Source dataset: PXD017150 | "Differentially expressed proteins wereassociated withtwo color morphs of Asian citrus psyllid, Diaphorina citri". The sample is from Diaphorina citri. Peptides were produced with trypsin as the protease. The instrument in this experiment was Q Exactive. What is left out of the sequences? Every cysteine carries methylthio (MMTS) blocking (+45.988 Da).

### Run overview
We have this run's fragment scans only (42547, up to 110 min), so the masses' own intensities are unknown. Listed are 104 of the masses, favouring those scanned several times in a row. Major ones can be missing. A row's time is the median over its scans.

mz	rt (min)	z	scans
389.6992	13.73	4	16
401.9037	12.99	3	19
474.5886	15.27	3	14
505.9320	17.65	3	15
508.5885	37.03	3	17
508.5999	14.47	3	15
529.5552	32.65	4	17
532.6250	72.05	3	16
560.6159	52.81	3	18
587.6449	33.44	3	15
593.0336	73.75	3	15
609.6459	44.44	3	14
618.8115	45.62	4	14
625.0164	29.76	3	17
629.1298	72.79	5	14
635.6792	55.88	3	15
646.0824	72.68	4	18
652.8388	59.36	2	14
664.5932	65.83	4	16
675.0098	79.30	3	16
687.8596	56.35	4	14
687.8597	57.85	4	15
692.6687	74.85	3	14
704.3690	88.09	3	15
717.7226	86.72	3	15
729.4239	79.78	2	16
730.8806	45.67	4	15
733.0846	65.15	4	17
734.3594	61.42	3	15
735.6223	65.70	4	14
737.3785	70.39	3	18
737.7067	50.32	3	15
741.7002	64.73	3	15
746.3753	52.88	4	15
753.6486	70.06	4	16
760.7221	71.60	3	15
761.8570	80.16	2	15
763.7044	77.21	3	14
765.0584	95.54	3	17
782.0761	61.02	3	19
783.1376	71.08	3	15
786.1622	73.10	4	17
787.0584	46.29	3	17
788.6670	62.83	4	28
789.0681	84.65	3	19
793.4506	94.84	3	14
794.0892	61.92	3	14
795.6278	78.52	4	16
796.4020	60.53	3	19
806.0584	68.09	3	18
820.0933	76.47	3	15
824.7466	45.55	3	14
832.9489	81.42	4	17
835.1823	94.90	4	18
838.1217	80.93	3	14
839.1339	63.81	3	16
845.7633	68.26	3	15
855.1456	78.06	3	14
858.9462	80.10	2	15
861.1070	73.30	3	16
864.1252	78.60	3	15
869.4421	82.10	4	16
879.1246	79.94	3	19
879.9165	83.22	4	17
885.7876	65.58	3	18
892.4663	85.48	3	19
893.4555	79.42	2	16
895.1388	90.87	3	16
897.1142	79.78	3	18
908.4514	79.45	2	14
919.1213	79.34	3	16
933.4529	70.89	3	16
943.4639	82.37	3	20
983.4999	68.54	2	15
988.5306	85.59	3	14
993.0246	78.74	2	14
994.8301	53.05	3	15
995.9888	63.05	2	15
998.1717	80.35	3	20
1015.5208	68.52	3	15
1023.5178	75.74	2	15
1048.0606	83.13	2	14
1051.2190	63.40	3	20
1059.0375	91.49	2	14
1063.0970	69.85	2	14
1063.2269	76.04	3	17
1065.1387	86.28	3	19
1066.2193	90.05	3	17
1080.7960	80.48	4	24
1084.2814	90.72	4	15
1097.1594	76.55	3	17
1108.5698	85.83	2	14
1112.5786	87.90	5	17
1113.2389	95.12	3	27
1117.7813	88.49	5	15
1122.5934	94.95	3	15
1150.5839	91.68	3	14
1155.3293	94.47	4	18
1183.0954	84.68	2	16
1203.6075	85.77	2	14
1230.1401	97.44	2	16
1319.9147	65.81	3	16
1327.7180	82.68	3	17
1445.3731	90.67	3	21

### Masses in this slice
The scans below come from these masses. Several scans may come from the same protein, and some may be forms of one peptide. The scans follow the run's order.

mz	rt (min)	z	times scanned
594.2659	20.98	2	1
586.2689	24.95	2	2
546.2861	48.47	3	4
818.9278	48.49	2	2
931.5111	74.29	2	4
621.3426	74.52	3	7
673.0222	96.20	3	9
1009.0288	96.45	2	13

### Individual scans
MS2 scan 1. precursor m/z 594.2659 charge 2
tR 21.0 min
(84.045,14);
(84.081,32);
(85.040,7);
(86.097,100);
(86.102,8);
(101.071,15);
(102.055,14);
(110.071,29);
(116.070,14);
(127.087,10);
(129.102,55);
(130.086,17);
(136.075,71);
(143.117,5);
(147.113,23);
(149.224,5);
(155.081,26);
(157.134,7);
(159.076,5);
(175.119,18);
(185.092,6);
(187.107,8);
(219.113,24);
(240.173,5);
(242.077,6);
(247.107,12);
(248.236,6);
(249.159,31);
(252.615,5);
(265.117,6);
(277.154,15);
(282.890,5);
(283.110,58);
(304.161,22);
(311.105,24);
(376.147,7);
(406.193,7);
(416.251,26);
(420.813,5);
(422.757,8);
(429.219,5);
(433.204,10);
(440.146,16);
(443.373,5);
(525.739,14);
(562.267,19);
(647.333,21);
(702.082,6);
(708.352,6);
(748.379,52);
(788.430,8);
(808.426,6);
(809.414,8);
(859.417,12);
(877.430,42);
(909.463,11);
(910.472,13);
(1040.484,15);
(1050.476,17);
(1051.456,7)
First choice: M[Oxidation]YETTLEER [99%]
Ion assignments: Imm-L/I at 86.10; Imm-Y at 136.08; a_2 at 283.11; y_6 at 748.38; y_7 at 877.43; b_2 at 311.11; y_2 at 304.16; y_5 at 647.33; p-CH4SO++ at 562.27; y_1 at 175.12; b_3 at 440.15; y_8 at 1040.48; Imm-E at 102.06; Imm-E-H2O at 84.05; y_7-H2O at 859.42; b_2-CH4SO at 247.11; y_3 at 433.20; b_3-CH4SO at 376.15

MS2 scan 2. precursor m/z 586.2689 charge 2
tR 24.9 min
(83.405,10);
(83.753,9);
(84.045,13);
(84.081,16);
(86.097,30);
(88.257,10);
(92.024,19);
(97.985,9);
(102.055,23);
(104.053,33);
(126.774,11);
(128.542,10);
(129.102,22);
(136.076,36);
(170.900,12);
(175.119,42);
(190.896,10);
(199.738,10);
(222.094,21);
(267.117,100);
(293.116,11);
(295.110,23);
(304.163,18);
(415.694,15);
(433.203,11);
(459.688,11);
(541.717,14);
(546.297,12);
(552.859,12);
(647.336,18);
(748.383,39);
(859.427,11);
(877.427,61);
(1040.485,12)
Compared with scan 1, this peptide measures about 15.99 Da lighter. Shared peaks include scan 1's y_1, y_2, y_3, y_5, y_6, y_7 and y_8. Moved by the same mass: that scan's b_2 to 295.11.
First choice: MYETTLEER [99%]
Ion assignments: a_2 at 267.12; y_7 at 877.43; y_1 at 175.12; y_6 at 748.38; Imm-Y at 136.08; Imm-M at 104.05; Imm-L/I at 86.10; b_2 at 295.11; Imm-E at 102.06; y_5 at 647.34; y_2 at 304.16; Imm-E-H2O at 84.05; y_8 at 1040.49; y_4 at 546.30; y_3 at 433.20; internal YE at 293.12; y_7-H2O at 859.43

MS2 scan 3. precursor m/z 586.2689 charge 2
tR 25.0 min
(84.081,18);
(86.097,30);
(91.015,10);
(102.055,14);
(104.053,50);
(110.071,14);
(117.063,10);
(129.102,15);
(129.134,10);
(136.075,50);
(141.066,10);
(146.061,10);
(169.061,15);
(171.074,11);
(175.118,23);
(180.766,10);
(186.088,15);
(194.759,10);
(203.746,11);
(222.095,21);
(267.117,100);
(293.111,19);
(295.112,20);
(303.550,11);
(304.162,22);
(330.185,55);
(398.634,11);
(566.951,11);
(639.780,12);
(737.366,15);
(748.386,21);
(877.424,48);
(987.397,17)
The same precursor as scan 2 and at about the same time. Recurring here: that scan's b_2, y_1, y_2, y_6 and y_7.
First choice: MYETTLEER [95%]
Ion assignments: a_2 at 267.12; Imm-Y at 136.08; Imm-M at 104.05; y_7 at 877.42; Imm-L/I at 86.10; y_1 at 175.12; y_2 at 304.16; y_6 at 748.39; b_2 at 295.11; internal YE at 293.11; Imm-E at 102.06

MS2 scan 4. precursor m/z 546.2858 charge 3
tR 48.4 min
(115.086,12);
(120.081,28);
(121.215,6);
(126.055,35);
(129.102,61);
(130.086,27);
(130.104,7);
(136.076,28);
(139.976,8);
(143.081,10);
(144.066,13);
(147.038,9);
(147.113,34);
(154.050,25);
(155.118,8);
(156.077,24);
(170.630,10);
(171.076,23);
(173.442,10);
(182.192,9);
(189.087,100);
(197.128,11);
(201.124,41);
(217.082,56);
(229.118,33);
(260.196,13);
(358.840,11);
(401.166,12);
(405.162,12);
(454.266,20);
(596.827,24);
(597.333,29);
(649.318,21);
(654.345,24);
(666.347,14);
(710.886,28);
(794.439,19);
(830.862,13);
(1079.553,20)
First choice: SEIDLGDIKQDYLK [99%]
Ion assignments: a_2 at 189.09; y_1-H2O at 129.10; b_2 at 217.08; internal ID-CO at 201.12; y_1 at 147.11; internal ID at 229.12; y_10++ iso1 at 597.33; y_12++ at 710.89; Imm-Y at 136.08; y_1-NH3 at 130.09; y_10++ at 596.83; y_11++ at 654.35; y_5-NH3 at 649.32; y_7++ at 454.27; y_6 at 794.44; y_5 at 666.35; y_2 at 260.20; internal DLGD at 401.17; y_1-H2O iso1 at 130.10

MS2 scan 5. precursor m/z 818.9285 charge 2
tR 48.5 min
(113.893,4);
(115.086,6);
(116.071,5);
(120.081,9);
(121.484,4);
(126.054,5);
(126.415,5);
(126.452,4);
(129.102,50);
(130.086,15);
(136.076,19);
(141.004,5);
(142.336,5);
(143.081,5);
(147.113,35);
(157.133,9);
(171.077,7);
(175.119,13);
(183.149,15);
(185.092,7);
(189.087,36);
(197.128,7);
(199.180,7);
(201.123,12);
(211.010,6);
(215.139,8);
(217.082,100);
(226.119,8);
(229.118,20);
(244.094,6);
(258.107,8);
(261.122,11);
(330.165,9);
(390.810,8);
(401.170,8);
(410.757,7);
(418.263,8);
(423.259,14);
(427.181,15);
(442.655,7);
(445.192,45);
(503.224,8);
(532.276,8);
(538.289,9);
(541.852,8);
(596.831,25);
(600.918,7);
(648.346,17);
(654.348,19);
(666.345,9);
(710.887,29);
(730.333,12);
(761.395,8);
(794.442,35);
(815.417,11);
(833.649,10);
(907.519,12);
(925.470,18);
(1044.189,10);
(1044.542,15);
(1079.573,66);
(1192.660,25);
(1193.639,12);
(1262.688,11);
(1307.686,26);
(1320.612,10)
Same neutral mass as scan 4, at another charge and at about the same time. The peaks in common include scan 4's b_2, y_1, y_5, y_6, y_10++, y_11++ and y_12++.
First choice: SEIDLGDIKQDYLK [99%]
Ion assignments: b_2 at 217.08; y_9 at 1079.57; y_1-H2O at 129.10; b_4 at 445.19; a_2 at 189.09; y_1 at 147.11; y_6 at 794.44; y_12++ at 710.89; y_11 at 1307.69; y_10++ at 596.83; y_10 at 1192.66; internal ID at 229.12; Imm-Y at 136.08; y_11++ at 654.35; y_1-NH3 at 130.09; b_4-H2O at 427.18; y_3 at 423.26; y_7 at 907.52; b_7 at 730.33; internal ID-CO at 201.12; y_5 at 666.35; y_4 at 538.29; b_3 at 330.17; internal DLGD at 401.17; internal QD at 244.09

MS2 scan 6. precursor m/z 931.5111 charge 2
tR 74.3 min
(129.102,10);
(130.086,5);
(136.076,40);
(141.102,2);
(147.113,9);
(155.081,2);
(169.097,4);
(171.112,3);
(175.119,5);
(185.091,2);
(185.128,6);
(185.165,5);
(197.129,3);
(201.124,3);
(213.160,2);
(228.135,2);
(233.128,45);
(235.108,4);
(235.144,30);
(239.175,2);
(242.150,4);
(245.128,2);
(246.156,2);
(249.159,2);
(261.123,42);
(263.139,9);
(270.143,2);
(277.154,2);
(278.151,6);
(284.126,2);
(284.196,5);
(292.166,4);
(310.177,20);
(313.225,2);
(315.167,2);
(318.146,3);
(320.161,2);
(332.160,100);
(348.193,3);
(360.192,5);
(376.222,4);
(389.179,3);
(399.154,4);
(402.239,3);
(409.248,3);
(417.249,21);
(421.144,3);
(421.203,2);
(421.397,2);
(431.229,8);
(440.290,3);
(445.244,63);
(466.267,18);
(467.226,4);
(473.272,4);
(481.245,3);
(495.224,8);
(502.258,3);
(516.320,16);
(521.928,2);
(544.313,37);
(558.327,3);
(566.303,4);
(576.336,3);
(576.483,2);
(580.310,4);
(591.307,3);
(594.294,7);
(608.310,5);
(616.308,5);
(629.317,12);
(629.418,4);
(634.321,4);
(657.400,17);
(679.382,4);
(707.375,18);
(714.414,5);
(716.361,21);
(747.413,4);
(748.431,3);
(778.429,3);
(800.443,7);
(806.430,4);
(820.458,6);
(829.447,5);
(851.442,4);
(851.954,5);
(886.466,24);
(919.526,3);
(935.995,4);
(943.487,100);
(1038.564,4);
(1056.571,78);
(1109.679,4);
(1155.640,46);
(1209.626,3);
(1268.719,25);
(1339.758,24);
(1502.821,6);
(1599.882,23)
First choice: YVPYALVLGGISYGVYK [99%]
Ion assignments: y_9 at 943.49; internal PYA at 332.16; y_10 at 1056.57; internal PYAL at 445.24; y_11 at 1155.64; internal PY-CO at 233.13; internal PY at 261.12; Imm-Y at 136.08; internal PYALV at 544.31; a_2 at 235.14; y_12 at 1268.72; y_8 at 886.47; y_13 at 1339.76; y_15 at 1599.88; y_6 at 716.36; y_2 at 310.18; b_6 at 707.38; y_4 at 466.27; internal PYALVL at 657.40; y_1-H2O at 129.10; b_2 at 263.14; y_1 at 147.11; internal VPYA at 431.23; y_15++ at 800.44; b_5 at 594.29; y_14 at 1502.82; internal AL at 185.13; y_7 at 829.45; internal ALV at 284.20; b_3 at 360.19; internal LV-CO at 185.17; y_1-NH3 at 130.09; y_2-H2O at 292.17; y_10-H2O at 1038.56; a_6 at 679.38; internal YA at 235.11; internal IS at 201.12; internal YAL at 348.19; y_3 at 409.25; b_8 at 919.53; internal LG at 171.11; internal VP at 197.13; internal GGIS at 315.17; b_2-H2O at 245.13; internal LGG at 228.14; internal YGV at 320.16; internal LV at 213.16

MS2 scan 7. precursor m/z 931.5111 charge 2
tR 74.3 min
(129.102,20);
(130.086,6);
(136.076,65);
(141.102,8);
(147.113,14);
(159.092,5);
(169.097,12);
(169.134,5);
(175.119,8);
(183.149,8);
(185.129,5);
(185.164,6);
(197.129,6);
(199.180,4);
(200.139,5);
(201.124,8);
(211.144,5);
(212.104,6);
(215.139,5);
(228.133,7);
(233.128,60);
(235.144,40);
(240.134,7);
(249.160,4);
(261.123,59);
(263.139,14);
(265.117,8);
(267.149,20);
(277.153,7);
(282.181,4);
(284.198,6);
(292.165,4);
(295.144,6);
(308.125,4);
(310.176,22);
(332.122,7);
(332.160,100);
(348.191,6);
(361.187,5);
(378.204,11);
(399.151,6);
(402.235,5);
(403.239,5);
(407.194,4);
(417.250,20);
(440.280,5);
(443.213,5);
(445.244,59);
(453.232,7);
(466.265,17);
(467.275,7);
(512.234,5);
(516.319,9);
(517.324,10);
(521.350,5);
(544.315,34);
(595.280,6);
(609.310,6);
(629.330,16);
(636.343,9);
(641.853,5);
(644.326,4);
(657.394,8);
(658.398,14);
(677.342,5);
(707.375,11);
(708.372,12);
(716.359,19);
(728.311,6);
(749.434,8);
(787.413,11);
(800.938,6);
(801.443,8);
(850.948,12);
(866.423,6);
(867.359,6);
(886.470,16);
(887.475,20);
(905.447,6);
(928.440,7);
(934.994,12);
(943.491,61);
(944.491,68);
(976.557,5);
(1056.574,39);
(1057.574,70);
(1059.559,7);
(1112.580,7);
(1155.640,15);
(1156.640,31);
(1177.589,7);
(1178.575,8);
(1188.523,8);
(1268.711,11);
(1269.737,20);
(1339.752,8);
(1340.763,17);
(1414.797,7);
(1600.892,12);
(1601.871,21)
Same precursor as scan 6 and at about the same time. The peaks in common include scan 6's y_4, y_6, y_8, y_9, y_10, y_11, y_12 and y_13.
First choice: YVPYALVLGGISYGVYK [99%]
Ion assignments: internal PYA at 332.16; y_9 iso1 at 944.49; Imm-Y at 136.08; y_9 at 943.49; internal PYAL at 445.24; a_2 at 235.14; y_10 at 1056.57; internal PYALV at 544.32; y_2 at 310.18; y_1-H2O at 129.10; y_6 at 716.36; y_4 at 466.27; y_8 at 886.47; y_5 at 629.33; y_11 at 1155.64; b_2 at 263.14; y_1 at 147.11; b_6 at 707.38; y_12 at 1268.71; internal PYALVL at 657.39; y_13 at 1339.75; internal LGG at 228.13; internal ALV at 284.20; internal YAL at 348.19; y_1-NH3 at 130.09; b_9 at 976.56; y_2-H2O at 292.17; internal SYGV at 407.19; internal SYG at 308.13

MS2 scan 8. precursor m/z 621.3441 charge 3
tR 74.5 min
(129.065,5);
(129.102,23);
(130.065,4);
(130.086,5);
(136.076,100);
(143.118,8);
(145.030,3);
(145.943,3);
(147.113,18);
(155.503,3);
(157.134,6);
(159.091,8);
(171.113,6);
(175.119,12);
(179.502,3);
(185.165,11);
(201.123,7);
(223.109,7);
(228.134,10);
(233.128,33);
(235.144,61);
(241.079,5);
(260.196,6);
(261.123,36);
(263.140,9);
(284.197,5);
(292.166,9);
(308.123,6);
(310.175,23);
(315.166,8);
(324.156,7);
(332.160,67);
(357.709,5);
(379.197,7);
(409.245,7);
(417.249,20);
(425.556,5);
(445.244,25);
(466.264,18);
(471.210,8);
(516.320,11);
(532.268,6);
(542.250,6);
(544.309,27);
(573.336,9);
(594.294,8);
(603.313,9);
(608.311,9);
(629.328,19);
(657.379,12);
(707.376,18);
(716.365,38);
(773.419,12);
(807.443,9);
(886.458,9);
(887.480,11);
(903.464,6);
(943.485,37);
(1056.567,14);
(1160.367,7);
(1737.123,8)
The same neutral mass as scan 6, in a different charge state and at about the same time. The peaks in common include scan 6's y_1, y_2, y_3, y_4, y_6, y_8, y_9 and y_10.
First choice: YVPYALVLGGISYGVYK [99%]
Ion assignments: Imm-Y at 136.08; internal PYA at 332.16; a_2 at 235.14; y_6 at 716.37; y_9 at 943.49; internal PY at 261.12; internal PY-CO at 233.13; internal PYALV at 544.31; internal PYAL at 445.24; y_2 at 310.18; y_1-H2O at 129.10; y_5 at 629.33; y_4 at 466.26; b_6 at 707.38; y_1 at 147.11; y_10 at 1056.57; internal LGG at 228.13; b_2 at 263.14; y_2-H2O at 292.17; y_8 at 886.46; internal LG-CO at 143.12; y_5++ at 315.17; b_5 at 594.29; internal IS at 201.12; y_3 at 409.25; internal SYG at 308.12; internal LG at 171.11; y_1-NH3 at 130.09; internal ALV at 284.20

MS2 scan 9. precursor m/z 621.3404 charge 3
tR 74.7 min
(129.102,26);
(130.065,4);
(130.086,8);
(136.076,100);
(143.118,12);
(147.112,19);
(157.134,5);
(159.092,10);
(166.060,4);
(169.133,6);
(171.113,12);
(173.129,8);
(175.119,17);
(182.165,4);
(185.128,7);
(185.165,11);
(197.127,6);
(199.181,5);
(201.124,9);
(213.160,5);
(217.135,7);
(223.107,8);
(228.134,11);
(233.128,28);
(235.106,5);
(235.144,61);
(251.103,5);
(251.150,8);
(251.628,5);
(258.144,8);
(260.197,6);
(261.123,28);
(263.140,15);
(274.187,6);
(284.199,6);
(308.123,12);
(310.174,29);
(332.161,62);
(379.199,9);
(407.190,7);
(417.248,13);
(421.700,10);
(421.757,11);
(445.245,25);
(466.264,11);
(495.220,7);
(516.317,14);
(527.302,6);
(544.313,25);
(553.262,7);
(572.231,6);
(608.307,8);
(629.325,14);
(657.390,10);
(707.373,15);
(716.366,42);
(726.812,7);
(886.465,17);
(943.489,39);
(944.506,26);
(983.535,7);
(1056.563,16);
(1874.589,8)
The same neutral mass as scan 6, in a different charge state and at about the same time. Shared peaks include scan 6's b_6, y_1, y_2, y_4, y_6, y_8, y_9 and y_10.
First choice: YVPYALVLGGISYGVYK [99%]
Ion assignments: Imm-Y at 136.08; internal PYA at 332.16; a_2 at 235.14; y_6 at 716.37; y_9 at 943.49; y_2 at 310.17; internal PY-CO at 233.13; internal PY at 261.12; y_1-H2O at 129.10; internal PYAL at 445.25; internal PYALV at 544.31; y_1 at 147.11; y_8 at 886.47; y_10 at 1056.56; b_6 at 707.37; b_2 at 263.14; y_5 at 629.33; internal LG at 171.11; internal SYG at 308.12; internal LG-CO at 143.12; internal LGG at 228.13; internal LV-CO at 185.17; y_4 at 466.26; internal IS at 201.12; internal GIS at 258.14; internal IS-CO at 173.13; y_1-NH3 at 130.09; internal SY-CO at 223.11; internal AL at 185.13; internal SYGV at 407.19; internal VP-CO at 169.13; internal VP at 197.13; internal AL-CO at 157.13; internal SY at 251.10; internal LV at 213.16; internal YA at 235.11

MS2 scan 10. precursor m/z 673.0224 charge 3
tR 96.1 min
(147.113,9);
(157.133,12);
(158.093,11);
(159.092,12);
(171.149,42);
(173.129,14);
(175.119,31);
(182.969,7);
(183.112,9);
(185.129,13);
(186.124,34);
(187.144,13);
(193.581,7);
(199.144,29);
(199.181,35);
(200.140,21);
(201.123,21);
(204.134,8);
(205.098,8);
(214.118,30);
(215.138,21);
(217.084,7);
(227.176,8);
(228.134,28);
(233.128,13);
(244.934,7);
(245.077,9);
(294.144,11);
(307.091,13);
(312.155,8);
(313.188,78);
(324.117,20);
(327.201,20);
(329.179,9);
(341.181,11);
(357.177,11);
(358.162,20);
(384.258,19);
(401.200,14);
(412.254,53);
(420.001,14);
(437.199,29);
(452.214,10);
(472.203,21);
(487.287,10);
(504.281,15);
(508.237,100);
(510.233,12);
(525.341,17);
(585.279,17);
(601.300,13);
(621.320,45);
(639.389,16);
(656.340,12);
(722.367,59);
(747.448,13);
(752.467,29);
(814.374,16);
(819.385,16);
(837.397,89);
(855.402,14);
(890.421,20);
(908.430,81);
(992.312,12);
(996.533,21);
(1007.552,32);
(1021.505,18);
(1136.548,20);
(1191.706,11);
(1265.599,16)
First choice: VVNVINIEDIADTLALCR [99%]
Ion assignments: y_4 at 508.24; y_7 at 837.40; y_8 at 908.43; b_3 at 313.19; y_6 at 722.37; b_4 at 412.25; y_5 at 621.32; a_2 at 171.15; internal VN-CO at 186.12; y_1 at 175.12; internal VN at 214.12; b_2 at 199.14; y_3 at 437.20; b_7 at 752.47; internal IN at 228.13; internal TL at 215.14; internal IN-CO at 200.14; internal NIED at 472.20; b_9 at 996.53; y_8-H2O at 890.42; internal NVI at 327.20; y_2 at 324.12; internal IED at 358.16; y_10 at 1136.55; a_4 at 384.26; y_9 at 1021.51; b_5 at 525.34; y_7-H2O at 819.39; y_11 at 1265.60; b_6 at 639.39; internal IADT at 401.20; internal TL-CO at 187.14; y_2-NH3 at 307.09; internal IA at 185.13; internal IA-CO at 157.13; y_1-NH3 at 158.09; internal NIE at 357.18; internal ED at 245.08; internal DT at 217.08

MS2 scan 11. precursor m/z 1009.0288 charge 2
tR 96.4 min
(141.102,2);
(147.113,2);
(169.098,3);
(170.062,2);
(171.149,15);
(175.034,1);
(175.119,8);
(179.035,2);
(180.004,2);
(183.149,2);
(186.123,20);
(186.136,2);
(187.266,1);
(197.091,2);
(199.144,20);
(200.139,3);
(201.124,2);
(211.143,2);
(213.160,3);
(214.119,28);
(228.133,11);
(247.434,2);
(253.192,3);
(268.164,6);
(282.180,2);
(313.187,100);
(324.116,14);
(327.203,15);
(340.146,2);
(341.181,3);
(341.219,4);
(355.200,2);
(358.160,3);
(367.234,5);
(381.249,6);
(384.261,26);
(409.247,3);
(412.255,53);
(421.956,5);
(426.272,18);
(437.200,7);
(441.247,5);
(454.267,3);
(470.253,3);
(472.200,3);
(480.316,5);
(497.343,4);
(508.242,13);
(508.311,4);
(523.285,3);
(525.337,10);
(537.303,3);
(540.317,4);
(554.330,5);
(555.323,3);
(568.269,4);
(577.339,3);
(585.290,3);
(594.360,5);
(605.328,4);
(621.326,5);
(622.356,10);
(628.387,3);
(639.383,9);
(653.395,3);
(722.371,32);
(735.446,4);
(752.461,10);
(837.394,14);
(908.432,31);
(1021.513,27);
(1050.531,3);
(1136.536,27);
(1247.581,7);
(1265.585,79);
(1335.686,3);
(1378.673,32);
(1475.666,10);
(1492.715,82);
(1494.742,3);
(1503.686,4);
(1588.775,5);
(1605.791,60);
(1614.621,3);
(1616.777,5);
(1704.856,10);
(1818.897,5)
Same neutral mass as scan 10, in a different charge state and at about the same time. Shared peaks include that scan's y_4, y_5, y_6, y_7, y_8, y_9, y_10 and y_11.
First choice: VVNVINIEDIADTLALCR [99%]
Ion assignments: b_3 at 313.19; y_13 at 1492.72; y_11 at 1265.59; y_14 at 1605.79; b_4 at 412.26; y_12 at 1378.67; y_6 at 722.37; y_8 at 908.43; internal VN at 214.12; y_10 at 1136.54; y_9 at 1021.51; a_4 at 384.26; internal VN-CO at 186.12; b_2 at 199.14; internal VNVI at 426.27; internal NVI at 327.20; a_2 at 171.15; y_7 at 837.39; y_2 at 324.12; y_4 at 508.24; internal IN at 228.13; b_6-NH3 at 622.36; y_15 at 1704.86; b_5 at 525.34; y_13-NH3 at 1475.67; b_7 at 752.46; b_6 at 639.38; y_1 at 175.12; y_11-H2O at 1247.58; y_3 at 437.20; y_14-NH3 at 1588.78; internal NVIN at 441.25; y_16 at 1818.90; y_5 at 621.33; b_7-NH3 at 735.45; a_5 at 497.34; b_5-NH3 at 508.31; internal INI at 341.22; internal VI at 213.16; internal IED at 358.16; internal IN-CO at 200.14; internal NIED at 472.20

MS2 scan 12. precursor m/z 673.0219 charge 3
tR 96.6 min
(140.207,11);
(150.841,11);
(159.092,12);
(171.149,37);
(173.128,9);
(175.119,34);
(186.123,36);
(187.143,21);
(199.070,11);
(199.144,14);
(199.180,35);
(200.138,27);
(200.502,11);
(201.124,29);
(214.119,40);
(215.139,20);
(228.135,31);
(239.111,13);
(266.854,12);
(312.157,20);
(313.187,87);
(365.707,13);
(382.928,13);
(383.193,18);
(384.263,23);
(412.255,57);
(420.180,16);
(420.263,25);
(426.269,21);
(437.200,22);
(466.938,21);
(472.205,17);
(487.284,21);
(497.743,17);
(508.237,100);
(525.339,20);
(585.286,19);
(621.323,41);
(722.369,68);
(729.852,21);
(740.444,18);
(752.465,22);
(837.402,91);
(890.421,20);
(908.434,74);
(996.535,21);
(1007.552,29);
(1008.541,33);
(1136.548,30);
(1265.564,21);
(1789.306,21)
Same neutral mass as scan 11, at another charge and at about the same time. The peaks in common include scan 11's y_1, y_3, y_4, y_5, y_6, y_7, y_8 and y_10.
First choice: VVNVINIEDIADTLALCR [99%]
Ion assignments: y_4 at 508.24; y_7 at 837.40; b_3 at 313.19; y_8 at 908.43; y_6 at 722.37; b_4 at 412.26; y_5 at 621.32; internal VN at 214.12; a_2 at 171.15; internal VN-CO at 186.12; y_1 at 175.12; internal IN at 228.14; y_10 at 1136.55; internal IN-CO at 200.14; a_4 at 384.26; y_3 at 437.20; b_7 at 752.47; internal VNVI at 426.27; b_9 at 996.54; internal TL-CO at 187.14; y_8-H2O at 890.42; b_5 at 525.34; internal TL at 215.14; internal NIED at 472.21; b_2 at 199.14

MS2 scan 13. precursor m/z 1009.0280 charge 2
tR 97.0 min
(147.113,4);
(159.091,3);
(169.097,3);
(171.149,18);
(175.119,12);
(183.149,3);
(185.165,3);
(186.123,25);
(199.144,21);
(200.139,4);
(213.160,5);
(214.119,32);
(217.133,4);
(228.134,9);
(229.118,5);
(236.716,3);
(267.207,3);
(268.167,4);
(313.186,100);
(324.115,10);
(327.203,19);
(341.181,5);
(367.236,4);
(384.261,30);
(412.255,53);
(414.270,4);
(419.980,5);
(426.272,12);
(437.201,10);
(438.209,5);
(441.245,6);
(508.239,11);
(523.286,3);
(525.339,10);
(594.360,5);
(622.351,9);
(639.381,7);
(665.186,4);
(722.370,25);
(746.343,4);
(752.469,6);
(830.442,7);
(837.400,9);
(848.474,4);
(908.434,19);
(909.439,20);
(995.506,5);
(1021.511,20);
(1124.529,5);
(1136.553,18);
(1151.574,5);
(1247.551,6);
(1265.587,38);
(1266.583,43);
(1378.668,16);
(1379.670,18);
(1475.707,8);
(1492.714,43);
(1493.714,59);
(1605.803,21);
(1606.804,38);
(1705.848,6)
Same precursor as scan 11. Shared peaks include that scan's y_7, y_8, y_9, y_10, y_11, y_12, y_13 and y_14.
First choice: VVNVINIEDIADTLALCR [99%]
Ion assignments: b_3 at 313.19; y_13 iso1 at 1493.71; b_4 at 412.26; y_13 at 1492.71; y_11 iso1 at 1266.58; y_14 iso1 at 1606.80; y_11 at 1265.59; internal VN at 214.12; a_4 at 384.26; internal VN-CO at 186.12; y_6 at 722.37; y_14 at 1605.80; b_2 at 199.14; y_9 at 1021.51; y_8 iso1 at 909.44; y_8 at 908.43; internal NVI at 327.20; a_2 at 171.15; y_10 at 1136.55; y_12 iso1 at 1379.67; y_12 at 1378.67; internal VNVI at 426.27; y_1 at 175.12; y_4 at 508.24; b_5 at 525.34; y_3 at 437.20; y_2 at 324.12; internal IN at 228.13; y_7 at 837.40; b_6-NH3 at 622.35; y_13-NH3 at 1475.71; b_6 at 639.38; b_7 at 752.47; internal NVIN at 441.25; internal VI at 213.16; internal DI at 229.12; internal IN-CO at 200.14; internal VI-CO at 185.17

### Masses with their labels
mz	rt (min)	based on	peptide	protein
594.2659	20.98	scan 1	M[Oxidation]YETTLEER	Annexin (A0A1S3CUN8)
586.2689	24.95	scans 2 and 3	MYETTLEER	Annexin (A0A1S3CUN8)
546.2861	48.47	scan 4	SEIDLGDIKQDYLK	Annexin (A0A1S3CUN8)
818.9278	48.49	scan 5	SEIDLGDIKQDYLK	Annexin (A0A1S3CUN8)
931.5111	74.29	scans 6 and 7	YVPYALVLGGISYGVYK	CDGSH iron-sulfur domain-containing protein 2 homolog (A0A1S3DNX7)
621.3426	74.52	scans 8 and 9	YVPYALVLGGISYGVYK	CDGSH iron-sulfur domain-containing protein 2 homolog (A0A1S3DNX7)
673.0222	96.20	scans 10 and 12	VVNVINIEDIADTLALCR	CDGSH iron-sulfur domain-containing protein 2 homolog (A0A1S3DNX7)
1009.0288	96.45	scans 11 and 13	VVNVINIEDIADTLALCR	CDGSH iron-sulfur domain-containing protein 2 homolog (A0A1S3DNX7)

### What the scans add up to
- Scans 1, 2, 3, 4 and 5: 2 peptides of Annexin (LOC103505600, A0A1S3CUN8). These scans cover residues 296-318 of its 336 residues.
- Scans 6, 7, 8, 9, 10, 11, 12 and 13: 2 peptides of CDGSH iron-sulfur domain-containing protein 2 homolog (LOC103522210, A0A1S3DNX7). These scans cover residues 13-29 and 48-65 of its 100 residues.